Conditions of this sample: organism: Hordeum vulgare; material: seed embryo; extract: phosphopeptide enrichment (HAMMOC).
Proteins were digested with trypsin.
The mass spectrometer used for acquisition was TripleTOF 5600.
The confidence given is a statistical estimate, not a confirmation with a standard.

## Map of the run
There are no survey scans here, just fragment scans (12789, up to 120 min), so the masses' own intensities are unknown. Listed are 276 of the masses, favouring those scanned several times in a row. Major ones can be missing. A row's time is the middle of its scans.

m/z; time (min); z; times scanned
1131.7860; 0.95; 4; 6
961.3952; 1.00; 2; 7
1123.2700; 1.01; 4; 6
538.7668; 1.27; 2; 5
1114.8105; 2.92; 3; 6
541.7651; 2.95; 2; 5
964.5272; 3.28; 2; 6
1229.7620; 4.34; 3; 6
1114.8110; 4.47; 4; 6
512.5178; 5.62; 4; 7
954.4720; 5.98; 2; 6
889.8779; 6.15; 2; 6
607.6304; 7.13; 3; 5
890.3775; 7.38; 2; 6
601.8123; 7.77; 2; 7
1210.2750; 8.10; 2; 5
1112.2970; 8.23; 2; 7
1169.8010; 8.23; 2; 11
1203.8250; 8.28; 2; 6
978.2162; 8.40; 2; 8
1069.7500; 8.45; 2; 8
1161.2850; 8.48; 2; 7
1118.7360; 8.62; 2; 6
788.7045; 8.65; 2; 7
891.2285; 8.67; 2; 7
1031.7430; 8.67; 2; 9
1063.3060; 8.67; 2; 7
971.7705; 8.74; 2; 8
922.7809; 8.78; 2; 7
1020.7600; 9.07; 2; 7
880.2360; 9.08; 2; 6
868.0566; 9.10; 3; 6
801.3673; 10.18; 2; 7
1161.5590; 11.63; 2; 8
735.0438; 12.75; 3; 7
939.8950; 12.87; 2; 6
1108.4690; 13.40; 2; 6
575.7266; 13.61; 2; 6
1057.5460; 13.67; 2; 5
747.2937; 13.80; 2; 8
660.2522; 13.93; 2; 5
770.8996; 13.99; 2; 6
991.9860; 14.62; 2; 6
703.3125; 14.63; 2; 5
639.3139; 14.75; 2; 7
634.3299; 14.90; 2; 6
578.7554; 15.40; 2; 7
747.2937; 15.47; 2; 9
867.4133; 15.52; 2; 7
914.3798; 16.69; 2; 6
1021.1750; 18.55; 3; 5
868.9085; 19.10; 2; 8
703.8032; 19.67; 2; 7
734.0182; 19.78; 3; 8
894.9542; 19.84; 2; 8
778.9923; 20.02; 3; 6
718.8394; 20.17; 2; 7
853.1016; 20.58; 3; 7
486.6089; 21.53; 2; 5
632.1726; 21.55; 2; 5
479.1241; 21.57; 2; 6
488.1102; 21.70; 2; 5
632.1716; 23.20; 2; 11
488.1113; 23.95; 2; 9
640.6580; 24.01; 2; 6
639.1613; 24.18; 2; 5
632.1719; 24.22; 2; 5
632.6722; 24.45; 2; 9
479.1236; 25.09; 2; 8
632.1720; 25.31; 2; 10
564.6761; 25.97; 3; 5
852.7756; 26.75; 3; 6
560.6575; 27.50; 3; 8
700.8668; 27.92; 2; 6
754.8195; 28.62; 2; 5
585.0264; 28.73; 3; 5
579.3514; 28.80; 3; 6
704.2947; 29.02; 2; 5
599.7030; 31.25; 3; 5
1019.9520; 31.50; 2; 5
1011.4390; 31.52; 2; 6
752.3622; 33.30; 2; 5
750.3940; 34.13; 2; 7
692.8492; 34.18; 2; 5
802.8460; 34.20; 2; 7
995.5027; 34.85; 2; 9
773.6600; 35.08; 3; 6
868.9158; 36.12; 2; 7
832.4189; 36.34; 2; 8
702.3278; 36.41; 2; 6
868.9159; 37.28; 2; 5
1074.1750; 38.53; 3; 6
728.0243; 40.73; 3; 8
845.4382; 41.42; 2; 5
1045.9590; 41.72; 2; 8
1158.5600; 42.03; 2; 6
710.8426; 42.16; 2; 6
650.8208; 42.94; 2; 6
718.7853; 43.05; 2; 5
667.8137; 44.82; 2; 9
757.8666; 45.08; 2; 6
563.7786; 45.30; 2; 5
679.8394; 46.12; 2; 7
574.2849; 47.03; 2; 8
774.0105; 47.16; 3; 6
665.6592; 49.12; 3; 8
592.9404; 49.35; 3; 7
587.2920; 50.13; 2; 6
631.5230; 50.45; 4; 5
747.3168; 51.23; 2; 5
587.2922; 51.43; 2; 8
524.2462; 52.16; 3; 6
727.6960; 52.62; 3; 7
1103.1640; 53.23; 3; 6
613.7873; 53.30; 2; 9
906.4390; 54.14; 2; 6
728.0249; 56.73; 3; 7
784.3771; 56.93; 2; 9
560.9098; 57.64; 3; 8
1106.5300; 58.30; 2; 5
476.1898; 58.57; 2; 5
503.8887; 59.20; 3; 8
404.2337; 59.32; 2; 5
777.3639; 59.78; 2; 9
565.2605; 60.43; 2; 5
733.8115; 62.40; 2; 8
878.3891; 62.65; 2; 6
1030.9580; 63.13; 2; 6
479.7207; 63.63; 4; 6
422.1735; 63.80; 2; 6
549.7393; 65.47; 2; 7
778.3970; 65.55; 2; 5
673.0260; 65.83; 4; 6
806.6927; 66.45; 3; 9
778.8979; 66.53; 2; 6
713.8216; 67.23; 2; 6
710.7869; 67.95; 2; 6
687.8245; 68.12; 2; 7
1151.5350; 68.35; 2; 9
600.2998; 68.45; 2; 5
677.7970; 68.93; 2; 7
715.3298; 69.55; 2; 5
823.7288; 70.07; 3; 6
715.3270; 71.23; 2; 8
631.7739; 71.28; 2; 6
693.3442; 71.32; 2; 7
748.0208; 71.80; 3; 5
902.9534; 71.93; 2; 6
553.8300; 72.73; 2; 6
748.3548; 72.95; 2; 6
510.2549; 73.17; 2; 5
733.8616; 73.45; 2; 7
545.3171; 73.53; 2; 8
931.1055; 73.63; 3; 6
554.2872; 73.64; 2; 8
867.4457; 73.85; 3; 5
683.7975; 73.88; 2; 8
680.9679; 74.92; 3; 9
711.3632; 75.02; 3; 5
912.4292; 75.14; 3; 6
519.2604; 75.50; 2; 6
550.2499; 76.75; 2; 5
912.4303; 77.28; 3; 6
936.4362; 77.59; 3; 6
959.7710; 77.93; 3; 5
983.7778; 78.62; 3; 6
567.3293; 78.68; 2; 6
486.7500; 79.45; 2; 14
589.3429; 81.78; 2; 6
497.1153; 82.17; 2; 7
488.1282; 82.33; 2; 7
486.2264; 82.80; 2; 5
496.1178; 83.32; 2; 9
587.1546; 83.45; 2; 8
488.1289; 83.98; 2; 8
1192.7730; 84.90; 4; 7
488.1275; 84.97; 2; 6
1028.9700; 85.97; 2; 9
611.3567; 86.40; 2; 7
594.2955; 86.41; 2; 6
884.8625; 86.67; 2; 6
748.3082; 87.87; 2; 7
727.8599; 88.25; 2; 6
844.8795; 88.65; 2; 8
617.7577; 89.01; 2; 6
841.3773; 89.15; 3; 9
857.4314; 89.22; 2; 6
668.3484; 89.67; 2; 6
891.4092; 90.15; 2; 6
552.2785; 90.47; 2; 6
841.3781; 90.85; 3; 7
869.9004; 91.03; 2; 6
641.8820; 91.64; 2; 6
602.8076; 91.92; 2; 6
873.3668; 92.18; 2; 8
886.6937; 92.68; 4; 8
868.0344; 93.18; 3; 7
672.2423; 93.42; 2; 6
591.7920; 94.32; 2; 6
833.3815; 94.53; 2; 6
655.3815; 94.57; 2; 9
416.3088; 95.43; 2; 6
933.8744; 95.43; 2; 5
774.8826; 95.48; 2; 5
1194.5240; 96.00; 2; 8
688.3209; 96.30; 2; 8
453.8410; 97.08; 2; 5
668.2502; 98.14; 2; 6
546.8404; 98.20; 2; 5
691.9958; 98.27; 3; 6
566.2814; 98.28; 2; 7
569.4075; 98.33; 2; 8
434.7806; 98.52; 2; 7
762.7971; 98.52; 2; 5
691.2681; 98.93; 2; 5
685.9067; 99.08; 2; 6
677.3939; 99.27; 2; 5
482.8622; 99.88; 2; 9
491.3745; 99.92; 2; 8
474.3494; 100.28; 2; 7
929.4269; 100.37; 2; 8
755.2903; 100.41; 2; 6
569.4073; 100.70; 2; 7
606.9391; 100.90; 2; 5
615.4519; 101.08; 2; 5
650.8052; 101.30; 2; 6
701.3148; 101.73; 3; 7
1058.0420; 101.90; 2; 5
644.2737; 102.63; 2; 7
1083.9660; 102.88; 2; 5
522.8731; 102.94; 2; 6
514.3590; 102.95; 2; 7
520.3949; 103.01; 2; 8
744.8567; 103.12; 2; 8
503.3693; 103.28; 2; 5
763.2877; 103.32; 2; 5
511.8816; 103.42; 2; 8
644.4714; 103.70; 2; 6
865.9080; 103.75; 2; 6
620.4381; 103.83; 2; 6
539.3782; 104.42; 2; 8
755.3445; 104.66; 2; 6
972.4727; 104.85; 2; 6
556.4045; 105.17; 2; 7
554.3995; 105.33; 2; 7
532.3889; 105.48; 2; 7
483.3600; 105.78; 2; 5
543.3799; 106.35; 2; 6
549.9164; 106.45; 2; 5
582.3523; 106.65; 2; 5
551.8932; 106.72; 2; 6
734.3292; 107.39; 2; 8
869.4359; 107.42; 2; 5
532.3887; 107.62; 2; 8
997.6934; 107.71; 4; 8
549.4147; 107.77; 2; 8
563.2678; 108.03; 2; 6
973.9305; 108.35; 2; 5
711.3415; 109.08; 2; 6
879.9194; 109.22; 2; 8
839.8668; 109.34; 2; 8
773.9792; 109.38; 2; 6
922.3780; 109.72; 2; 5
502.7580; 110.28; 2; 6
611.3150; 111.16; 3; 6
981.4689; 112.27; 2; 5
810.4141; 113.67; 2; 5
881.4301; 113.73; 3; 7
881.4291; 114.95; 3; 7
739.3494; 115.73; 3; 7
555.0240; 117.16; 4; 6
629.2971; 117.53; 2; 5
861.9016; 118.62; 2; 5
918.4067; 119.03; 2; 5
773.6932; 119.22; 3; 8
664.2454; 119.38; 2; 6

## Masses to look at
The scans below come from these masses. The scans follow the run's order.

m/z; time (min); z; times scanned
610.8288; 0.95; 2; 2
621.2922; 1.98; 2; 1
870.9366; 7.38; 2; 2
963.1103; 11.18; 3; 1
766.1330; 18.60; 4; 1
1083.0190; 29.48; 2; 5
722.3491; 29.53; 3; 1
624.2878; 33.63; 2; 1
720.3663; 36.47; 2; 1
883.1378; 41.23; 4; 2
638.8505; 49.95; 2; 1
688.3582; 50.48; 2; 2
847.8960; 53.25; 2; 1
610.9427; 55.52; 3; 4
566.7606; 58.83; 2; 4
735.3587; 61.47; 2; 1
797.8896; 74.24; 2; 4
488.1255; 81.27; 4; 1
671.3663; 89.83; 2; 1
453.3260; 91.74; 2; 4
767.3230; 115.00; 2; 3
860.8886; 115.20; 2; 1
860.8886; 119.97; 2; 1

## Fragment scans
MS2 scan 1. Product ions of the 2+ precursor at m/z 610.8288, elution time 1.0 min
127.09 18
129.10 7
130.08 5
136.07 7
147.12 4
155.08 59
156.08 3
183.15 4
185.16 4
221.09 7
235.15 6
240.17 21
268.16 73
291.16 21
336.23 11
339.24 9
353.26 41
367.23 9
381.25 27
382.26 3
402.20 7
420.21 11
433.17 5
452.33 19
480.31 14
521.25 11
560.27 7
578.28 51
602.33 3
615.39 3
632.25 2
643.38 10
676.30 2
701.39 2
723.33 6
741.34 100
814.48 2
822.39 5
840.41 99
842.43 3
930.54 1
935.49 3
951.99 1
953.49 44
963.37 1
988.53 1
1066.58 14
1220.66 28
Candidate: GPLIVYGTEGSK, high, 99%
Ions assigned:
127.09 18 a2+
129.10 7 y1-H2O+
130.08 5 y1-NH3+
136.07 7 Imm-Y
147.12 4 ?
155.08 59 b2+
156.08 3 ?
183.15 4 ?
185.16 4 ?
221.09 7 internal YG
235.15 6 ?
240.17 21 a3+
268.16 73 b3+
291.16 21 y3+
336.23 11 ?
339.24 9 ?
353.26 41 a4+
367.23 9 ?
381.25 27 b4+
382.26 3 ?
402.20 7 y4-H2O+
420.21 11 y4+
433.17 5 ?
452.33 19 ?
480.31 14 b5+
521.25 11 y5+
560.27 7 y6-H2O+
578.28 51 y6+
602.33 3 ?
615.39 3 a6+
632.25 2 ?
643.38 10 b6+
676.30 2 ?
701.39 2 ?
723.33 6 y7-H2O+
741.34 100 y7+
814.48 2 ?
822.39 5 y8-H2O+
840.41 99 y8+
842.43 3 ?
930.54 1 ?
935.49 3 y9-H2O+
951.99 1 ?
953.49 44 y9+
963.37 1 ?
988.53 1 ?
1066.58 14 y10+
1220.66 28 ?

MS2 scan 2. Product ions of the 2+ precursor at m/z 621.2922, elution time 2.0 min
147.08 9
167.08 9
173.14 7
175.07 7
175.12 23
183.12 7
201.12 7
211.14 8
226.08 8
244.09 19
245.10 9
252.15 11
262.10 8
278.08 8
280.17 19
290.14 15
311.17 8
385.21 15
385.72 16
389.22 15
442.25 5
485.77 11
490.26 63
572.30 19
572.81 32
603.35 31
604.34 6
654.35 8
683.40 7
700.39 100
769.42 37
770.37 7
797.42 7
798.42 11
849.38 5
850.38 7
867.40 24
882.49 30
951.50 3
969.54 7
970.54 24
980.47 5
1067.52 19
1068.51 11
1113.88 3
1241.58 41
Candidate: SSSLS[+79.9663]PITVDR, high, 99%
Ions assigned:
147.08 9 a2+
167.08 9 ?
173.14 7 ?
175.07 7 b2+
175.12 23 y1+
183.12 7 ?
201.12 7 ?
211.14 8 ?
226.08 8 ?
244.09 19 b3-H2O+
245.10 9 ?
252.15 11 ?
262.10 8 b3+
278.08 8 ?
280.17 19 ?
290.14 15 y2+
311.17 8 ?
385.21 15 y7-H3PO4++
385.72 16 ?
389.22 15 y3+
442.25 5 ?
485.77 11 ?
490.26 63 y4+
572.30 19 prec-H3PO4++
572.81 32 ?
603.35 31 y5+
604.34 6 ?
654.35 8 b7-H3PO4+
683.40 7 ?
700.39 100 y6+
769.42 37 y7-H3PO4+
770.37 7 ?
797.42 7 ?
798.42 11 ?
849.38 5 y7-H2O+
850.38 7 y7-NH3+
867.40 24 y7+
882.49 30 y8-H3PO4+
951.50 3 ?
969.54 7 y9-H3PO4+
970.54 24 ?
980.47 5 y8+
1067.52 19 y9+
1068.51 11 ?
1113.88 3 ?
1241.58 41 prec+

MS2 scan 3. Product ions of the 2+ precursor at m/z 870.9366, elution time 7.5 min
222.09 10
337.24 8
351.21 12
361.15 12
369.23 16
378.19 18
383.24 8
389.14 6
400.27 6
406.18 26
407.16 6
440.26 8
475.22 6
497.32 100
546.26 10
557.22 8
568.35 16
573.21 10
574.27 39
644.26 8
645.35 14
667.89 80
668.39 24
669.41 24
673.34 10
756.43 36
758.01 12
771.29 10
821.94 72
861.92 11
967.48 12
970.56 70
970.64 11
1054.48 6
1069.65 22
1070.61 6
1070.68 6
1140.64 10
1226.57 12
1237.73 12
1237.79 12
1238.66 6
Candidate: [-17.0265]-QQS[+79.9663]PPAVTLSTAPPRK, high, 99%
Ions assigned:
222.09 10 b2-H2O+
337.24 8 ?
351.21 12 ?
361.15 12 ?
369.23 16 ?
378.19 18 ?
383.24 8 y3-NH3+
389.14 6 ?
400.27 6 y3+
406.18 26 b4-H3PO4+
407.16 6 ?
440.26 8 ?
475.22 6 ?
497.32 100 y4+
546.26 10 ?
557.22 8 ?
568.35 16 y5+
573.21 10 ?
574.27 39 b6-H3PO4+
644.26 8 ?
645.35 14 ?
667.89 80 y13++
668.39 24 ?
669.41 24 y6+
673.34 10 b7-H3PO4+
756.43 36 y7+
758.01 12 ?
771.29 10 ?
821.94 72 prec-H3PO4++
861.92 11 prec-H2O++
967.48 12 ?
970.56 70 y9+
970.64 11 ?
1054.48 6 ?
1069.65 22 y10+
1070.61 6 ?
1070.68 6 ?
1140.64 10 ?
1226.57 12 b12-H2O+
1237.73 12 y12+
1237.79 12 ?
1238.66 6 ?

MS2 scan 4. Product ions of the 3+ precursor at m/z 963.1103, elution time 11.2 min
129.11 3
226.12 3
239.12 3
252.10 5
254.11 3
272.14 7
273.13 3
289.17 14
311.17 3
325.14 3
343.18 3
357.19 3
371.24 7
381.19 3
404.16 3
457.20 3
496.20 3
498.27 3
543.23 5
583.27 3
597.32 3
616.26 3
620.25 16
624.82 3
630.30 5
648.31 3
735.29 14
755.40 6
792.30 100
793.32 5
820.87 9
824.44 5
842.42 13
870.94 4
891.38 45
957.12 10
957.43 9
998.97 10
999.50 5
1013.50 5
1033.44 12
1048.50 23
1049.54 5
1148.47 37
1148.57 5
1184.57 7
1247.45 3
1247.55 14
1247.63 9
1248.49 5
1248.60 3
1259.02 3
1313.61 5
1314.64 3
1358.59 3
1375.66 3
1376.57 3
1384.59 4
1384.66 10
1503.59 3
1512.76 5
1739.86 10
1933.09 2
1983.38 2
Candidate: KIEPEASSPSASEAQQVDAAVGDTDDNR, fairly high, 90%
Ions assigned:
129.11 3 ?
226.12 3 ?
239.12 3 ?
252.10 5 ?
254.11 3 ?
272.14 7 ?
273.13 3 ?
289.17 14 y2+
311.17 3 ?
325.14 3 ?
343.18 3 ?
357.19 3 ?
371.24 7 ?
381.19 3 ?
404.16 3 ?
457.20 3 internal EAQQ
496.20 3 ?
498.27 3 ?
543.23 5 ?
583.27 3 ?
597.32 3 b5+
616.26 3 ?
620.25 16 ?
624.82 3 ?
630.30 5 ?
648.31 3 b13-H2O++
735.29 14 y6+
755.40 6 b7+
792.30 100 y7+
793.32 5 ?
820.87 9 ?
824.44 5 ?
842.42 13 b8+
870.94 4 ?
891.38 45 y8+
957.12 10 prec-H2O+++
957.43 9 prec-NH3+++
998.97 10 b20++
999.50 5 ?
1013.50 5 ?
1033.44 12 y10+
1048.50 23 b21++
1049.54 5 ?
1148.47 37 y11+
1148.57 5 ?
1184.57 7 b12+
1247.45 3 ?
1247.55 14 y12+
1247.63 9 ?
1248.49 5 ?
1248.60 3 ?
1259.02 3 ?
1313.61 5 b13+
1314.64 3 ?
1358.59 3 y13-NH3+
1375.66 3 ?
1376.57 3 ?
1384.59 4 ?
1384.66 10 b14+
1503.59 3 ?
1512.76 5 ?
1739.86 10 b17+
1933.09 2 ?
1983.38 2 ?

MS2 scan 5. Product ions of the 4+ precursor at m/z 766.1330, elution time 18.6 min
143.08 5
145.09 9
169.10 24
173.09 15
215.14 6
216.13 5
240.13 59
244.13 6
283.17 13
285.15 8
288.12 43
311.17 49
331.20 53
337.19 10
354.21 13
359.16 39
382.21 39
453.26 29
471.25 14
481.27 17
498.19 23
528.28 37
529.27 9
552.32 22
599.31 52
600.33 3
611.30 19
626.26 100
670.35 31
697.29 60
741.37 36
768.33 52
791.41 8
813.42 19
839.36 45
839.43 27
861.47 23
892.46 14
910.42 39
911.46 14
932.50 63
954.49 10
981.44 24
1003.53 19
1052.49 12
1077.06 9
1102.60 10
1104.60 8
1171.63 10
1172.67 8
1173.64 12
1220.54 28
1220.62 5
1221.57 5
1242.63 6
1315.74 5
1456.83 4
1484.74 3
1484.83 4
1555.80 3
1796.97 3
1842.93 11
Candidate: TADAPAAAAVAPPAREPAAAAPAAAAAAAGAS[+79.9663]PSK, fairly high, 90%
Ions assigned:
143.08 5 ?
145.09 9 ?
169.10 24 internal AP
173.09 15 b2+
215.14 6 ?
216.13 5 y2-H2O+
240.13 59 internal APA
244.13 6 ?
283.17 13 ?
285.15 8 ?
288.12 43 b3+
311.17 49 internal APAA
331.20 53 y3+
337.19 10 internal APPA
354.21 13 ?
359.16 39 b4+
382.21 39 internal PAAAA
453.26 29 ?
471.25 14 y5-H3PO4+
481.27 17 internal PAAAAV
498.19 23 y4+
528.28 37 y6-H3PO4+
529.27 9 ?
552.32 22 ?
599.31 52 y7-H3PO4+
600.33 3 ?
611.30 19 ?
626.26 100 y6+
670.35 31 y8-H3PO4+
697.29 60 y7+
741.37 36 y9-H3PO4+
768.33 52 y8+
791.41 8 ?
813.42 19 ?
839.36 45 y9+
839.43 27 b10+
861.47 23 ?
892.46 14 b11-H2O+
910.42 39 y10+
911.46 14 ?
932.50 63 ?
954.49 10 y12-H3PO4+
981.44 24 y11+
1003.53 19 ?
1052.49 12 y12+
1077.06 9 ?
1102.60 10 ?
1104.60 8 ?
1171.63 10 ?
1172.67 8 ?
1173.64 12 ?
1220.54 28 ?
1220.62 5 ?
1221.57 5 ?
1242.63 6 ?
1315.74 5 ?
1456.83 4 ?
1484.74 3 ?
1484.83 4 ?
1555.80 3 ?
1796.97 3 ?
1842.93 11 ?

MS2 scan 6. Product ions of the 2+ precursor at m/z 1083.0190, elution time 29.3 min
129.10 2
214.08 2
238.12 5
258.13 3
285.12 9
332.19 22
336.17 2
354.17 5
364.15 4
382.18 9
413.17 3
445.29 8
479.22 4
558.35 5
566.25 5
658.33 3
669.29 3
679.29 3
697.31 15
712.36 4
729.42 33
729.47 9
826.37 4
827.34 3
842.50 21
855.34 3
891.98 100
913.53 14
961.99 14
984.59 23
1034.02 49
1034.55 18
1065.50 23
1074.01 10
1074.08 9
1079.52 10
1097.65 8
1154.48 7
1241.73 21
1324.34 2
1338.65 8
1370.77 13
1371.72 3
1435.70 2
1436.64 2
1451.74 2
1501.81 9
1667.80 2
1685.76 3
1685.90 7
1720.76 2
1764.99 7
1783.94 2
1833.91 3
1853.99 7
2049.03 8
Candidate: S[+79.9663]GSAPPSMEGSLAALGNLIGQK, low, 60%; alternatively SGS[+79.9663]APPSMEGSLAALGNLIGQK, low, 40%
The doubt is over which residue is modified.
Ions assigned for the first candidate:
129.10 2 ?
214.08 2 b3-H3PO4+
238.12 5 ?
258.13 3 ?
285.12 9 b4-H3PO4+
332.19 22 y3+
336.17 2 ?
354.17 5 ?
364.15 4 ?
382.18 9 b5-H3PO4+
413.17 3 ?
445.29 8 ?
479.22 4 b6-H3PO4+
558.35 5 ?
566.25 5 b7-H3PO4+
658.33 3 ?
669.29 3 ?
679.29 3 ?
697.31 15 b8-H3PO4+
712.36 4 ?
729.42 33 y7+
729.47 9 ?
826.37 4 ?
827.34 3 ?
842.50 21 y8+
855.34 3 ?
891.98 100 y18++
913.53 14 y9+
961.99 14 y20-H2O++
984.59 23 y10+
1034.02 49 prec-H3PO4++
1034.55 18 ?
1065.50 23 ?
1074.01 10 prec-H2O++
1074.08 9 ?
1079.52 10 ?
1097.65 8 y11+
1154.48 7 ?
1241.73 21 y13+
1324.34 2 ?
1338.65 8 b15-H3PO4+
1370.77 13 y14+
1371.72 3 ?
1435.70 2 ?
1436.64 2 ?
1451.74 2 ?
1501.81 9 y15+
1667.80 2 ?
1685.76 3 ?
1685.90 7 y17+
1720.76 2 b18+
1764.99 7 ?
1783.94 2 ?
1833.91 3 ?
1853.99 7 y19+
2049.03 8 ?

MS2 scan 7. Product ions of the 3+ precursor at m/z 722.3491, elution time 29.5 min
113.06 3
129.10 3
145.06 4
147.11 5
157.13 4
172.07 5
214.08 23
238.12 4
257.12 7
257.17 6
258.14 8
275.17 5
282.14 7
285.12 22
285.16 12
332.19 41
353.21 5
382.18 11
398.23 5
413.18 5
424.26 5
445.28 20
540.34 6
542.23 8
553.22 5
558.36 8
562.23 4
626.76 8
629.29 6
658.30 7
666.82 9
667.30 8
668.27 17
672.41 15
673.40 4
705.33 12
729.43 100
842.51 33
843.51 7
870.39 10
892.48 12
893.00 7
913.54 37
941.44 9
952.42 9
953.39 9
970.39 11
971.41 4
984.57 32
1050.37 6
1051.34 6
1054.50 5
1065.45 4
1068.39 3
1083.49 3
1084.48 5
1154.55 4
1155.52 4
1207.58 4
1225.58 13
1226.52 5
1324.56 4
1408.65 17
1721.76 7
Candidate: SGS[+79.9663]APPSMEGSLAALGNLIGQK, low, 50%; alternatively SGSAPPS[+79.9663]MEGSLAALGNLIGQK, very low, 30%; alternatively S[+79.9663]GSAPPSMEGSLAALGNLIGQK, very low, 15%; alternatively SGSAPPSMEGS[+79.9663]LAALGNLIGQK, very low, 5%
The doubt is over which residue is modified.
Ions assigned for the first candidate:
113.06 3 ?
129.10 3 y1-H2O+
145.06 4 ?
147.11 5 y1+
157.13 4 ?
172.07 5 internal GN
214.08 23 b3-H3PO4+
238.12 4 ?
257.12 7 ?
257.17 6 ?
258.14 8 ?
275.17 5 y2+
282.14 7 internal PPS
285.12 22 b4-H3PO4+
285.16 12 ?
332.19 41 y3+
353.21 5 ?
382.18 11 ?
398.23 5 ?
413.18 5 internal PPSM
424.26 5 ?
445.28 20 y4+
540.34 6 ?
542.23 8 internal PPSME
553.22 5 ?
558.36 8 y5+
562.23 4 ?
626.76 8 ?
629.29 6 ?
658.30 7 ?
666.82 9 ?
667.30 8 ?
668.27 17 ?
672.41 15 y6+
673.40 4 ?
705.33 12 ?
729.43 100 y7+
842.51 33 y8+
843.51 7 ?
870.39 10 ?
892.48 12 ?
893.00 7 ?
913.54 37 y9+
941.44 9 ?
952.42 9 ?
953.39 9 ?
970.39 11 b11-H3PO4+
971.41 4 ?
984.57 32 y10+
1050.37 6 b11-H2O+
1051.34 6 ?
1054.50 5 ?
1065.45 4 ?
1068.39 3 b11+
1083.49 3 b12-H3PO4+
1084.48 5 ?
1154.55 4 ?
1155.52 4 ?
1207.58 4 ?
1225.58 13 ?
1226.52 5 ?
1324.56 4 ?
1408.65 17 ?
1721.76 7 ?

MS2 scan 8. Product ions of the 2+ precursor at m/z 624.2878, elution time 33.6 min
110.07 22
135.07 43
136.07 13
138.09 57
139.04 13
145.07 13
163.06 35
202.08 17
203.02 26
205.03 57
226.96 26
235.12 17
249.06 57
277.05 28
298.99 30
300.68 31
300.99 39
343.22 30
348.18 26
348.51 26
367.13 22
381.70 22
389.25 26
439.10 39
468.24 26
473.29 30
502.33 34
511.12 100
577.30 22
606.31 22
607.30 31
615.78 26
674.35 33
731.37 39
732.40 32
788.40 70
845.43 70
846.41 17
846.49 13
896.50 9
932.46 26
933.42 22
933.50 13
Candidate: no peptide assigned

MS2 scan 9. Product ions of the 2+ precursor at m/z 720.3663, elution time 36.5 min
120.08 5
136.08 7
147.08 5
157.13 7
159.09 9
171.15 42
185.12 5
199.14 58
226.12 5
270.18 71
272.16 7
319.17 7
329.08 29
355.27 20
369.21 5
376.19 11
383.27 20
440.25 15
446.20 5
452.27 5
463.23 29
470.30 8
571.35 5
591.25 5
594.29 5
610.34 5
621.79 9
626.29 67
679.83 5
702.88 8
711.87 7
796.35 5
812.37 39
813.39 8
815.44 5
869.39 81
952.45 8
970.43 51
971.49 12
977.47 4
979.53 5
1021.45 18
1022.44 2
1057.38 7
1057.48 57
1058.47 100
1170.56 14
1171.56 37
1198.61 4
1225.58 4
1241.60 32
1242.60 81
Candidate: VVALSTGWYSGGSR, high, 99%
Ions assigned:
120.08 5 ?
136.08 7 ?
147.08 5 ?
157.13 7 ?
159.09 9 ?
171.15 42 a2+
185.12 5 ?
199.14 58 b2+
226.12 5 ?
270.18 71 b3+
272.16 7 internal ALS
319.17 7 y3+
329.08 29 ?
355.27 20 a4+
369.21 5 ?
376.19 11 y4+
383.27 20 b4+
440.25 15 ?
446.20 5 y5-NH3+
452.27 5 ?
463.23 29 y5+
470.30 8 b5+
571.35 5 b6+
591.25 5 ?
594.29 5 ?
610.34 5 ?
621.79 9 ?
626.29 67 y6+
679.83 5 ?
702.88 8 ?
711.87 7 prec-NH3++
796.35 5 ?
812.37 39 y7+
813.39 8 ?
815.44 5 ?
869.39 81 y8+
952.45 8 ?
970.43 51 y9+
971.49 12 ?
977.47 4 ?
979.53 5 ?
1021.45 18 ?
1022.44 2 ?
1057.38 7 ?
1057.48 57 y10+
1058.47 100 ?
1170.56 14 y11+
1171.56 37 ?
1198.61 4 ?
1225.58 4 ?
1241.60 32 y12+
1242.60 81 ?

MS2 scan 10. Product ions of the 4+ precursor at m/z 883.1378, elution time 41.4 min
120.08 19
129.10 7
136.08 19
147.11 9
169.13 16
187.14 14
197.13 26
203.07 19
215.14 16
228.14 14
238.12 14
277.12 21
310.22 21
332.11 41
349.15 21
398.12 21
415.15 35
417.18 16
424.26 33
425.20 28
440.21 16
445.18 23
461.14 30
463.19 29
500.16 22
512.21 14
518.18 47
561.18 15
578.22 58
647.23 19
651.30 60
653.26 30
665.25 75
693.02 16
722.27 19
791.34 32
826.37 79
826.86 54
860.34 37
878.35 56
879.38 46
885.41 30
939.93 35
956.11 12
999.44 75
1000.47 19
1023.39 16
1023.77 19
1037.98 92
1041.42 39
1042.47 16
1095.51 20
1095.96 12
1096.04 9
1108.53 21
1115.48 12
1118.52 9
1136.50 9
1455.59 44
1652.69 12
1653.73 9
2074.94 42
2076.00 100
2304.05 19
Candidate: SDEEGFGGVYGQNDPVLNPGTEMHPNHPEYDK, high, 99%
Ions assigned:
120.08 19 ?
129.10 7 y1-H2O+
136.08 19 Imm-Y
147.11 9 y1+
169.13 16 ?
187.14 14 ?
197.13 26 ?
203.07 19 b2+
215.14 16 ?
228.14 14 internal LN
238.12 14 ?
277.12 21 ?
310.22 21 ?
332.11 41 b3+
349.15 21 ?
398.12 21 ?
415.15 35 ?
417.18 16 ?
424.26 33 internal PVLN
425.20 28 y3+
440.21 16 ?
445.18 23 ?
461.14 30 ?
463.19 29 internal YGQN
500.16 22 b5-H2O+
512.21 14 ?
518.18 47 b5+
561.18 15 ?
578.22 58 ?
647.23 19 b6-H2O+
651.30 60 y5+
653.26 30 ?
665.25 75 b6+
693.02 16 ?
722.27 19 b7+
791.34 32 ?
826.37 79 y14++
826.86 54 ?
860.34 37 b9-H2O+
878.35 56 b9+
879.38 46 ?
885.41 30 ?
939.93 35 y16++
956.11 12 ?
999.44 75 y8+
1000.47 19 ?
1023.39 16 b10-H2O+
1023.77 19 ?
1037.98 92 y18++
1041.42 39 b10+
1042.47 16 ?
1095.51 20 y19++
1095.96 12 ?
1096.04 9 ?
1108.53 21 ?
1115.48 12 ?
1118.52 9 y9-H2O+
1136.50 9 y9+
1455.59 44 b14+
1652.69 12 ?
1653.73 9 ?
2074.94 42 y18+
2076.00 100 ?
2304.05 19 y20+

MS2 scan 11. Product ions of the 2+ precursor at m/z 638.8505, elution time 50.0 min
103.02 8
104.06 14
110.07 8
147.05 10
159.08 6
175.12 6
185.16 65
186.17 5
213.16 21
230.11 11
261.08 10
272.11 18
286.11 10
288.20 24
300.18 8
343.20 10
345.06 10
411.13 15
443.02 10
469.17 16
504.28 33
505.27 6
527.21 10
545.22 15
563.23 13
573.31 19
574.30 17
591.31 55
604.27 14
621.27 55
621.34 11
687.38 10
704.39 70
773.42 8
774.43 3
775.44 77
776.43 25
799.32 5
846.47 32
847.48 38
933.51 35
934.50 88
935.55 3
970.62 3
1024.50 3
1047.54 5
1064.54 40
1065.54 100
Candidate: VLMSAALSSELR, high, 99%
Ions assigned:
103.02 8 ?
104.06 14 Imm-M
110.07 8 ?
147.05 10 ?
159.08 6 ?
175.12 6 ?
185.16 65 a2+
186.17 5 a2+ isotope
213.16 21 b2+
230.11 11 internal SAA
261.08 10 ?
272.11 18 ?
286.11 10 ?
288.20 24 y2+
300.18 8 ?
343.20 10 internal SAAL
345.06 10 ?
411.13 15 ?
443.02 10 ?
469.17 16 ?
504.28 33 y4+
505.27 6 ?
527.21 10 ?
545.22 15 ?
563.23 13 ?
573.31 19 b6+
574.30 17 ?
591.31 55 y5+
604.27 14 ?
621.27 55 ?
621.34 11 ?
687.38 10 ?
704.39 70 y6+
773.42 8 b8+
774.43 3 ?
775.44 77 y7+
776.43 25 ?
799.32 5 ?
846.47 32 y8+
847.48 38 ?
933.51 35 y9+
934.50 88 ?
935.55 3 ?
970.62 3 ?
1024.50 3 ?
1047.54 5 ?
1064.54 40 y10+
1065.54 100 ?

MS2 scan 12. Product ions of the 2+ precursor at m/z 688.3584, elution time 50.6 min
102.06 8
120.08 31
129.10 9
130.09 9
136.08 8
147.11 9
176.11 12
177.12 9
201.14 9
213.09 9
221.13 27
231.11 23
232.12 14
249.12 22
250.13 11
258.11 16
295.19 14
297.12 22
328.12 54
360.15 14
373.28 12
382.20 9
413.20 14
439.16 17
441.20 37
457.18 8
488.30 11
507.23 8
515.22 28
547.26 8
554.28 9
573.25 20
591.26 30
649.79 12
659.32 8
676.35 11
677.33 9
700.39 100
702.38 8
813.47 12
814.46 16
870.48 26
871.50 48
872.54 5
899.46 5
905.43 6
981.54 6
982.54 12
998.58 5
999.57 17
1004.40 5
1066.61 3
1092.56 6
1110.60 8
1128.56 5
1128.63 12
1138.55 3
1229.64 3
Candidate: FTEQGLPDDLIK, high, 99%
Ions assigned:
102.06 8 ?
120.08 31 Imm-F
129.10 9 ?
130.09 9 y1-NH3+
136.08 8 ?
147.11 9 y1+
176.11 12 ?
177.12 9 ?
201.14 9 ?
213.09 9 ?
221.13 27 a2+
231.11 23 b2-H2O+
232.12 14 ?
249.12 22 b2+
250.13 11 ?
258.11 16 ?
295.19 14 ?
297.12 22 ?
328.12 54 internal PDD
360.15 14 b3-H2O+
373.28 12 y3+
382.20 9 ?
413.20 14 ?
439.16 17 ?
441.20 37 internal LPDD
457.18 8 ?
488.30 11 y4+
507.23 8 ?
515.22 28 ?
547.26 8 ?
554.28 9 internal PDDLI
573.25 20 ?
591.26 30 ?
649.79 12 ?
659.32 8 b6-NH3+
676.35 11 ?
677.33 9 ?
700.39 100 y6+
702.38 8 ?
813.47 12 y7+
814.46 16 ?
870.48 26 y8+
871.50 48 ?
872.54 5 ?
899.46 5 ?
905.43 6 ?
981.54 6 y9-NH3+
982.54 12 ?
998.58 5 ?
999.57 17 ?
1004.40 5 ?
1066.61 3 ?
1092.56 6 ?
1110.60 8 ?
1128.56 5 ?
1128.63 12 ?
1138.55 3 ?
1229.64 3 ?

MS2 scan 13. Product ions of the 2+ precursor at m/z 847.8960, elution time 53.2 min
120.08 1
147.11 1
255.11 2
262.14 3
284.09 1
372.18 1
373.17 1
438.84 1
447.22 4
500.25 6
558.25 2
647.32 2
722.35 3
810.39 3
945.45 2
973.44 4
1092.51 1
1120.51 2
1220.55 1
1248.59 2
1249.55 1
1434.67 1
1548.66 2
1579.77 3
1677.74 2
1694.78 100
Candidate: DRLDFYYFQGQDK, high, 99%
Ions assigned:
120.08 1 Imm-F
147.11 1 y1+
255.11 2 b2-NH3+
262.14 3 y2+
284.09 1 ?
372.18 1 y3-H2O+
373.17 1 y3-NH3+
438.84 1 ?
447.22 4 y4+
500.25 6 b4+
558.25 2 y5-NH3+
647.32 2 b5+
722.35 3 y6+
810.39 3 b6+
945.45 2 a7+
973.44 4 b7+
1092.51 1 ?
1120.51 2 b8+
1220.55 1 ?
1248.59 2 b9+
1249.55 1 ?
1434.67 1 ?
1548.66 2 b12+
1579.77 3 y12+
1677.74 2 ?
1694.78 100 prec+

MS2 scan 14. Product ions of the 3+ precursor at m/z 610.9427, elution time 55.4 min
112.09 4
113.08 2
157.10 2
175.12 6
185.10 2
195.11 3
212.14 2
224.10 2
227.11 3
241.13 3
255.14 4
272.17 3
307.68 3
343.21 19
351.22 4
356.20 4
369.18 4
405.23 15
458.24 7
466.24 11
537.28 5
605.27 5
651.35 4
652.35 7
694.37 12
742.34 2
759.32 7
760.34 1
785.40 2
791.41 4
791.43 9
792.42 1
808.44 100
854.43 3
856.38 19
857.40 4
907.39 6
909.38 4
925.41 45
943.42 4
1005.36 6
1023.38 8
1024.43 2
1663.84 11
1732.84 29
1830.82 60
Candidate: S[+79.9663]PSREPSSDPPRDAPR, medium, 75%; alternatively SPS[+79.9663]REPSSDPPRDAPR, very low, 10%; alternatively SPSREPS[+79.9663]SDPPRDAPR, very low, 10%
The doubt is over which residue is modified.
Ions assigned for the first candidate:
112.09 4 Imm-R-NH3
113.08 2 ?
157.10 2 ?
175.12 6 y1+
185.10 2 ?
195.11 3 ?
212.14 2 ?
224.10 2 ?
227.11 3 ?
241.13 3 ?
255.14 4 y2-NH3+
272.17 3 y2+
307.68 3 y5++
343.21 19 y3+
351.22 4 internal PPR
356.20 4 y6++
369.18 4 ?
405.23 15 ?
458.24 7 y4+
466.24 11 internal DPPR
537.28 5 internal PPRDA
605.27 5 prec-NH3+++
651.35 4 ?
652.35 7 ?
694.37 12 y6-NH3+
742.34 2 ?
759.32 7 ?
760.34 1 ?
785.40 2 ?
791.41 4 y7-NH3+
791.43 9 ?
792.42 1 ?
808.44 100 y7+
854.43 3 ?
856.38 19 ?
857.40 4 ?
907.39 6 ?
909.38 4 ?
925.41 45 b9-H3PO4+
943.42 4 ?
1005.36 6 b9-H2O+
1023.38 8 b9+
1024.43 2 ?
1663.84 11 y15+
1732.84 29 ?
1830.82 60 prec+

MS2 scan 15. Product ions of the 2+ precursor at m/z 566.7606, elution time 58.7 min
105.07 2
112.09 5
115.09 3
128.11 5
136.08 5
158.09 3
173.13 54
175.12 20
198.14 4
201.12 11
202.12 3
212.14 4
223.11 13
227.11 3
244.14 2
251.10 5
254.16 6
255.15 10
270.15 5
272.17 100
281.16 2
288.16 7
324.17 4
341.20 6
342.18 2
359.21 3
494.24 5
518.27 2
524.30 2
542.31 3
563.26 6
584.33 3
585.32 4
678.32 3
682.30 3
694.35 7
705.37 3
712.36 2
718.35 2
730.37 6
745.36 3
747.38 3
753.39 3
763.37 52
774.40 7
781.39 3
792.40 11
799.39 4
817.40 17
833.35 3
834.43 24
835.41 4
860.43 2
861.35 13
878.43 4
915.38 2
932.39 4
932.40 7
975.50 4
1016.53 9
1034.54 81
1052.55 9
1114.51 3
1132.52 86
Candidate: SISYSRS[+79.9663]PR, high, 98%
Ions assigned:
105.07 2 ?
112.09 5 Imm-R-NH3
115.09 3 ?
128.11 5 ?
136.08 5 Imm-Y
158.09 3 y1-NH3+
173.13 54 a2+
175.12 20 y1+
198.14 4 ?
201.12 11 b2+
202.12 3 ?
212.14 4 ?
223.11 13 internal SY-CO
227.11 3 ?
244.14 2 internal SR
251.10 5 internal SY
254.16 6 y2-H2O+
255.15 10 y2-NH3+
270.15 5 b3-H2O+
272.17 100 y2+
281.16 2 ?
288.16 7 b3+
324.17 4 ?
341.20 6 y3-H3PO4+
342.18 2 ?
359.21 3 ?
494.24 5 ?
518.27 2 ?
524.30 2 ?
542.31 3 ?
563.26 6 ?
584.33 3 y5-H3PO4+
585.32 4 ?
678.32 3 ?
682.30 3 y5+
694.35 7 b6+
705.37 3 ?
712.36 2 ?
718.35 2 ?
730.37 6 ?
745.36 3 ?
747.38 3 y6-H3PO4+
753.39 3 ?
763.37 52 b7-H3PO4+
774.40 7 ?
781.39 3 ?
792.40 11 ?
799.39 4 ?
817.40 17 ?
833.35 3 a7+
834.43 24 y7-H3PO4+
835.41 4 ?
860.43 2 b8-H3PO4+
861.35 13 b7+
878.43 4 ?
915.38 2 y7-NH3+
932.39 4 ?
932.40 7 y7+
975.50 4 ?
1016.53 9 ?
1034.54 81 ?
1052.55 9 ?
1114.51 3 ?
1132.52 86 prec+

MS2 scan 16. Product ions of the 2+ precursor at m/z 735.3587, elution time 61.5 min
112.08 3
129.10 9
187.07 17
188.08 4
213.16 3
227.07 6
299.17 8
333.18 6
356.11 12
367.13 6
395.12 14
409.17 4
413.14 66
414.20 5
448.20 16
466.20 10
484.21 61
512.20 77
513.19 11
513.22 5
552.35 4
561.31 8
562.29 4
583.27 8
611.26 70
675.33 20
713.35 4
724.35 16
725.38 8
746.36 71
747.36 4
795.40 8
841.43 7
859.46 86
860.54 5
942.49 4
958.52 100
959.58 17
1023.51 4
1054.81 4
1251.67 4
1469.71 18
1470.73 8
Candidate: [-17.0265]-QDEGVVIANLDADK, high, 99%
Ions assigned:
112.08 3 ?
129.10 9 ?
187.07 17 ?
188.08 4 ?
213.16 3 ?
227.07 6 b2+
299.17 8 internal IAN
333.18 6 y3+
356.11 12 b3+
367.13 6 ?
395.12 14 b4-H2O+
409.17 4 ?
413.14 66 b4+
414.20 5 ?
448.20 16 y4+
466.20 10 ?
484.21 61 a5+
512.20 77 b5+
513.19 11 ?
513.22 5 ?
552.35 4 ?
561.31 8 ?
562.29 4 ?
583.27 8 a6+
611.26 70 b6+
675.33 20 y6+
713.35 4 ?
724.35 16 b7+
725.38 8 ?
746.36 71 y7+
747.36 4 ?
795.40 8 b8+
841.43 7 y8-H2O+
859.46 86 y8+
860.54 5 ?
942.49 4 ?
958.52 100 y9+
959.58 17 ?
1023.51 4 ?
1054.81 4 ?
1251.67 4 ?
1469.71 18 prec+
1470.73 8 ?

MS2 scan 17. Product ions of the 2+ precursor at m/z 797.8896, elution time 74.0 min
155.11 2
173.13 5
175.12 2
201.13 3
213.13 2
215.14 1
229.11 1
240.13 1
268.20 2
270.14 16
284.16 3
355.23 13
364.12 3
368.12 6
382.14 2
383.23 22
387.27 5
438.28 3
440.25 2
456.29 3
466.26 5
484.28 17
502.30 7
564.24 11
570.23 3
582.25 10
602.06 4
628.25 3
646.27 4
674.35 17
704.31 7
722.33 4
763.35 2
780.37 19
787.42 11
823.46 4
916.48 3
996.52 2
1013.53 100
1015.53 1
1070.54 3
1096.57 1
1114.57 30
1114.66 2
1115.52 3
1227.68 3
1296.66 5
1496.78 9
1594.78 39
Candidate: SIS[+79.9663]ITPEIGDDIVR, fairly high, 90%; alternatively S[+79.9663]ISITPEIGDDIVR, very low, 10%
The doubt is over which residue is modified.
Ions assigned for the first candidate:
155.11 2 ?
173.13 5 a2+
175.12 2 y1+
201.13 3 ?
213.13 2 ?
215.14 1 internal IT
229.11 1 ?
240.13 1 ?
268.20 2 ?
270.14 16 b3-H3PO4+
284.16 3 ?
355.23 13 ?
364.12 3 internal S[+79.9663]IT-H2O
368.12 6 b3+
382.14 2 internal S[+79.9663]IT
383.23 22 b4-H3PO4+
387.27 5 y3+
438.28 3 ?
440.25 2 ?
456.29 3 ?
466.26 5 ?
484.28 17 b5-H3PO4+
502.30 7 y4+
564.24 11 b5-H2O+
570.23 3 ?
582.25 10 b5+
602.06 4 ?
628.25 3 ?
646.27 4 ?
674.35 17 y6+
704.31 7 ?
722.33 4 ?
763.35 2 ?
780.37 19 ?
787.42 11 y7+
823.46 4 b8-H3PO4+
916.48 3 y8+
996.52 2 ?
1013.53 100 y9+
1015.53 1 ?
1070.54 3 ?
1096.57 1 y10-H2O+
1114.57 30 y10+
1114.66 2 ?
1115.52 3 ?
1227.68 3 y11+
1296.66 5 y12-H3PO4+
1496.78 9 ?
1594.78 39 prec+

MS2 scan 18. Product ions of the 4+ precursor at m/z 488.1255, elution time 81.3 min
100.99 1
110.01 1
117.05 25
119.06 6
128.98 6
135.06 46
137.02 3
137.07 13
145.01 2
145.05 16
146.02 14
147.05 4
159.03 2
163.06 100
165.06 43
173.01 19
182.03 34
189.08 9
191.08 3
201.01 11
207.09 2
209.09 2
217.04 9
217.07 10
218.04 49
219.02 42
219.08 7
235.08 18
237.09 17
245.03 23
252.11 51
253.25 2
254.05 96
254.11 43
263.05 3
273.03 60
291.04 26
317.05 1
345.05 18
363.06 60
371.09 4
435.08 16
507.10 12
Candidate: unassigned

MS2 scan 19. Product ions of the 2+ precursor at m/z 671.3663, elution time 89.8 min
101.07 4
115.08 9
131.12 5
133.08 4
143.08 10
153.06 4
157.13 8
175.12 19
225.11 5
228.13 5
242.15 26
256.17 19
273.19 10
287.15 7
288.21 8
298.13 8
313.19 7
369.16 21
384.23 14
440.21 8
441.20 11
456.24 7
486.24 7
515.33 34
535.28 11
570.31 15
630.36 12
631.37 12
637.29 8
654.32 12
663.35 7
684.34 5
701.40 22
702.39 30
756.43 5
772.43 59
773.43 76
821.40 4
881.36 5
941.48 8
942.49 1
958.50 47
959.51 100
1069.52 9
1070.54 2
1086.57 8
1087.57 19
Candidate: AALQWAADNLLR, high, 99%
Ions assigned:
101.07 4 Imm-Q
115.08 9 a2+
131.12 5 ?
133.08 4 ?
143.08 10 b2+
153.06 4 ?
157.13 8 ?
175.12 19 y1+
225.11 5 ?
228.13 5 ?
242.15 26 ?
256.17 19 b3+
273.19 10 ?
287.15 7 ?
288.21 8 y2+
298.13 8 ?
313.19 7 internal ALQ
369.16 21 ?
384.23 14 b4+
440.21 8 ?
441.20 11 ?
456.24 7 ?
486.24 7 ?
515.33 34 y4+
535.28 11 y9-NH3++
570.31 15 b5+
630.36 12 y5+
631.37 12 ?
637.29 8 ?
654.32 12 ?
663.35 7 ?
684.34 5 ?
701.40 22 y6+
702.39 30 ?
756.43 5 ?
772.43 59 y7+
773.43 76 ?
821.40 4 ?
881.36 5 ?
941.48 8 y8-NH3+
942.49 1 ?
958.50 47 y8+
959.51 100 ?
1069.52 9 ?
1070.54 2 ?
1086.57 8 y9+
1087.57 19 ?

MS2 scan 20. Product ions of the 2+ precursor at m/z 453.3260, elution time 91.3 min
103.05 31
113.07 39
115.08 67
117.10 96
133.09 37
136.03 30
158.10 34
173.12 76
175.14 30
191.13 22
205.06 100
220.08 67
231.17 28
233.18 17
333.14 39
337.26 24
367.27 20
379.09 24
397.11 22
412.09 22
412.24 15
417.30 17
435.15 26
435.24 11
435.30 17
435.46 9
Candidate: not identified

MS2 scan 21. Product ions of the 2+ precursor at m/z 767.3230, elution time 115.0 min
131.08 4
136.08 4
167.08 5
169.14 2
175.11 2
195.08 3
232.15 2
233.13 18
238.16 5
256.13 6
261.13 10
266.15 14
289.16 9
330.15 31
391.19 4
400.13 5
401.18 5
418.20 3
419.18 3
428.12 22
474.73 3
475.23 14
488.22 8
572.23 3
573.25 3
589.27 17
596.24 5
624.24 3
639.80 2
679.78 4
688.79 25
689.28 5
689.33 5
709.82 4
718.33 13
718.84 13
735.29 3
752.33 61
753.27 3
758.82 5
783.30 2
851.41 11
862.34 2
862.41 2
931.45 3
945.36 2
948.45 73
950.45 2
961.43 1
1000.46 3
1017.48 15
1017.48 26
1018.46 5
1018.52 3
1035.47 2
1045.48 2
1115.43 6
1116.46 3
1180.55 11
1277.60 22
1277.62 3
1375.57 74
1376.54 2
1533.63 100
Candidate: SAPYS[+79.9663]PVYNGEGGR, high, 99%
Ions assigned:
131.08 4 a2+
136.08 4 Imm-Y
167.08 5 ?
169.14 2 ?
175.11 2 ?
195.08 3 ?
232.15 2 ?
233.13 18 internal PY-CO
238.16 5 ?
256.13 6 b3+
261.13 10 internal PY
266.15 14 ?
289.16 9 y3+
330.15 31 ?
391.19 4 ?
400.13 5 ?
401.18 5 b4-H2O+
418.20 3 y4+
419.18 3 ?
428.12 22 internal PYS[+79.9663]
474.73 3 y9++
475.23 14 y5+
488.22 8 b5-H3PO4+
572.23 3 y6-NH3+
573.25 3 ?
589.27 17 y6+
596.24 5 ?
624.24 3 internal PYS[+79.9663]PV
639.80 2 ?
679.78 4 y12-NH3++
688.79 25 ?
689.28 5 ?
689.33 5 ?
709.82 4 ?
718.33 13 prec-H3PO4++
718.84 13 ?
735.29 3 ?
752.33 61 y7+
753.27 3 ?
758.82 5 prec-NH3++
783.30 2 ?
851.41 11 y8+
862.34 2 ?
862.41 2 ?
931.45 3 ?
945.36 2 b8+
948.45 73 y9+
950.45 2 ?
961.43 1 b9-H3PO4+
1000.46 3 ?
1017.48 15 y10-H3PO4+
1017.48 26 ?
1018.46 5 b10-H3PO4+
1018.52 3 ?
1035.47 2 ?
1045.48 2 ?
1115.43 6 ?
1116.46 3 ?
1180.55 11 y11-H3PO4+
1277.60 22 y12-H3PO4+
1277.62 3 ?
1375.57 74 y12+
1376.54 2 ?
1533.63 100 prec+

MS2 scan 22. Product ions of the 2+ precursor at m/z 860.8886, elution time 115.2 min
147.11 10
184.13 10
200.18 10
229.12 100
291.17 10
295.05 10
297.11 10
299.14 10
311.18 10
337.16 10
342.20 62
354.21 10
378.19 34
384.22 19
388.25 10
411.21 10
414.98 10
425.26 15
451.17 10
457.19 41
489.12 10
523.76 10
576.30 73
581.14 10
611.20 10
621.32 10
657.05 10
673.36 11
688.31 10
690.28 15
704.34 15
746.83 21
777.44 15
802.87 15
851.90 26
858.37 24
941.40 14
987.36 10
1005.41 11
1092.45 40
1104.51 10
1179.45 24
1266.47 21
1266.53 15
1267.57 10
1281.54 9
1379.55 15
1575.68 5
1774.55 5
Candidate: VELLSSSM[+15.9949]TT[+79.9663]PTSSGK, medium, 65%; alternatively VELLSSSM[+15.9949]T[+79.9663]TPTSSGK, very low, 25%; alternatively VELLSS[+79.9663]SM[+15.9949]TTPTSSGK, very low, 5%
The doubt is over which residue is modified.
Ions assigned for the first candidate:
147.11 10 ?
184.13 10 ?
200.18 10 ?
229.12 100 b2+
291.17 10 y3+
295.05 10 ?
297.11 10 ?
299.14 10 ?
311.18 10 ?
337.16 10 ?
342.20 62 b3+
354.21 10 ?
378.19 34 y4+
384.22 19 ?
388.25 10 ?
411.21 10 ?
414.98 10 ?
425.26 15 ?
451.17 10 ?
457.19 41 ?
489.12 10 ?
523.76 10 ?
576.30 73 y6+
581.14 10 ?
611.20 10 ?
621.32 10 ?
657.05 10 ?
673.36 11 ?
688.31 10 ?
690.28 15 y13++
704.34 15 ?
746.83 21 y14++
777.44 15 ?
802.87 15 ?
851.90 26 prec-H2O++
858.37 24 y8+
941.40 14 y9-CH4SO+
987.36 10 ?
1005.41 11 y9+
1092.45 40 y10+
1104.51 10 ?
1179.45 24 y11+
1266.47 21 ?
1266.53 15 ?
1267.57 10 ?
1281.54 9 ?
1379.55 15 ?
1575.68 5 ?
1774.55 5 ?

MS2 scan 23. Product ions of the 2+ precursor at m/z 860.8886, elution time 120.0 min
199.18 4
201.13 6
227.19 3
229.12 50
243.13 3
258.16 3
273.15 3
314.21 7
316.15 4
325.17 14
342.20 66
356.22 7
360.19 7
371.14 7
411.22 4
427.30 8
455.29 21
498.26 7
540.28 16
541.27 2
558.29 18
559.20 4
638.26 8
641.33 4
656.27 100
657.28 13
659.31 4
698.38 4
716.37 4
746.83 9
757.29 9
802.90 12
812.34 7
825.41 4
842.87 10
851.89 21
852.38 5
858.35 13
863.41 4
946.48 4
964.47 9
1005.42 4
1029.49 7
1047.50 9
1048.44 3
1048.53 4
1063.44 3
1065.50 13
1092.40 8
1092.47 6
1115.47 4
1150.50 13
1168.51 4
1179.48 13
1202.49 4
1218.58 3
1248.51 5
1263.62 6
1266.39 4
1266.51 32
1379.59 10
Candidate: VELLSSSM[+15.9949]TTPTSS[+79.9663]GK, fairly high, 90%; alternatively VELLSSSM[+15.9949]TTPTS[+79.9663]SGK, very low, 10%
The doubt is over which residue is modified.
Ions assigned for the first candidate:
199.18 4 ?
201.13 6 a2+
227.19 3 ?
229.12 50 b2+
243.13 3 ?
258.16 3 ?
273.15 3 y3-H3PO4+
314.21 7 a3+
316.15 4 ?
325.17 14 ?
342.20 66 b3+
356.22 7 ?
360.19 7 y4-H3PO4+
371.14 7 y3+
411.22 4 ?
427.30 8 a4+
455.29 21 b4+
498.26 7 ?
540.28 16 ?
541.27 2 ?
558.29 18 y6-H3PO4+
559.20 4 ?
638.26 8 y6-H2O+
641.33 4 ?
656.27 100 y6+
657.28 13 ?
659.31 4 ?
698.38 4 b7-H2O+
716.37 4 b7+
746.83 9 y14++
757.29 9 ?
802.90 12 ?
812.34 7 ?
825.41 4 ?
842.87 10 ?
851.89 21 prec-H2O++
852.38 5 prec-NH3++
858.35 13 y8+
863.41 4 b8+
946.48 4 ?
964.47 9 b9+
1005.42 4 ?
1029.49 7 ?
1047.50 9 b10-H2O+
1048.44 3 ?
1048.53 4 ?
1063.44 3 ?
1065.50 13 b10+
1092.40 8 ?
1092.47 6 ?
1115.47 4 y11-CH4SO+
1150.50 13 ?
1168.51 4 y12-H3PO4+
1179.48 13 y11+
1202.49 4 y12-CH4SO+
1218.58 3 ?
1248.51 5 ?
1263.62 6 b12+
1266.39 4 ?
1266.51 32 y12+
1379.59 10 y13+

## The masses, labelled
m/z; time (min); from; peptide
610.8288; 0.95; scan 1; GPLIVYGTEGSK
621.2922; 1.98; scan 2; SSSLS[+79.9663]PITVDR
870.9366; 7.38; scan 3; [-17.0265]-QQS[+79.9663]PPAVTLSTAPPRK
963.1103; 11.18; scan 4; KIEPEASSPSASEAQQVDAAVGDTDDNR
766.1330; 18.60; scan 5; TADAPAAAAVAPPAREPAAAAPAAAAAAAGAS[+79.9663]PSK
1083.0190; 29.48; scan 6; S[+79.9663]GSAPPSMEGSLAALGNLIGQK (site uncertain)
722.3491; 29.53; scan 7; SGS[+79.9663]APPSMEGSLAALGNLIGQK (site uncertain)
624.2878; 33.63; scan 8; unknown
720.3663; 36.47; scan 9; VVALSTGWYSGGSR
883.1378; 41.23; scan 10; SDEEGFGGVYGQNDPVLNPGTEMHPNHPEYDK
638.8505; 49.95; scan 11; VLMSAALSSELR
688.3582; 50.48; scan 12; FTEQGLPDDLIK
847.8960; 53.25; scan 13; DRLDFYYFQGQDK
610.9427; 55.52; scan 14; S[+79.9663]PSREPSSDPPRDAPR (site uncertain)
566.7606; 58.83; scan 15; SISYSRS[+79.9663]PR
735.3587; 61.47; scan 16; [-17.0265]-QDEGVVIANLDADK
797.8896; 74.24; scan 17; SIS[+79.9663]ITPEIGDDIVR (site uncertain)
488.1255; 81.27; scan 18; unknown
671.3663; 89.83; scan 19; AALQWAADNLLR
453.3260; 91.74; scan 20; unknown
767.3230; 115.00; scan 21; SAPYS[+79.9663]PVYNGEGGR
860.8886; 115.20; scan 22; VELLSSSM[+15.9949]TT[+79.9663]PTSSGK (site uncertain)
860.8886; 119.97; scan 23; VELLSSSM[+15.9949]TTPTSS[+79.9663]GK (site uncertain)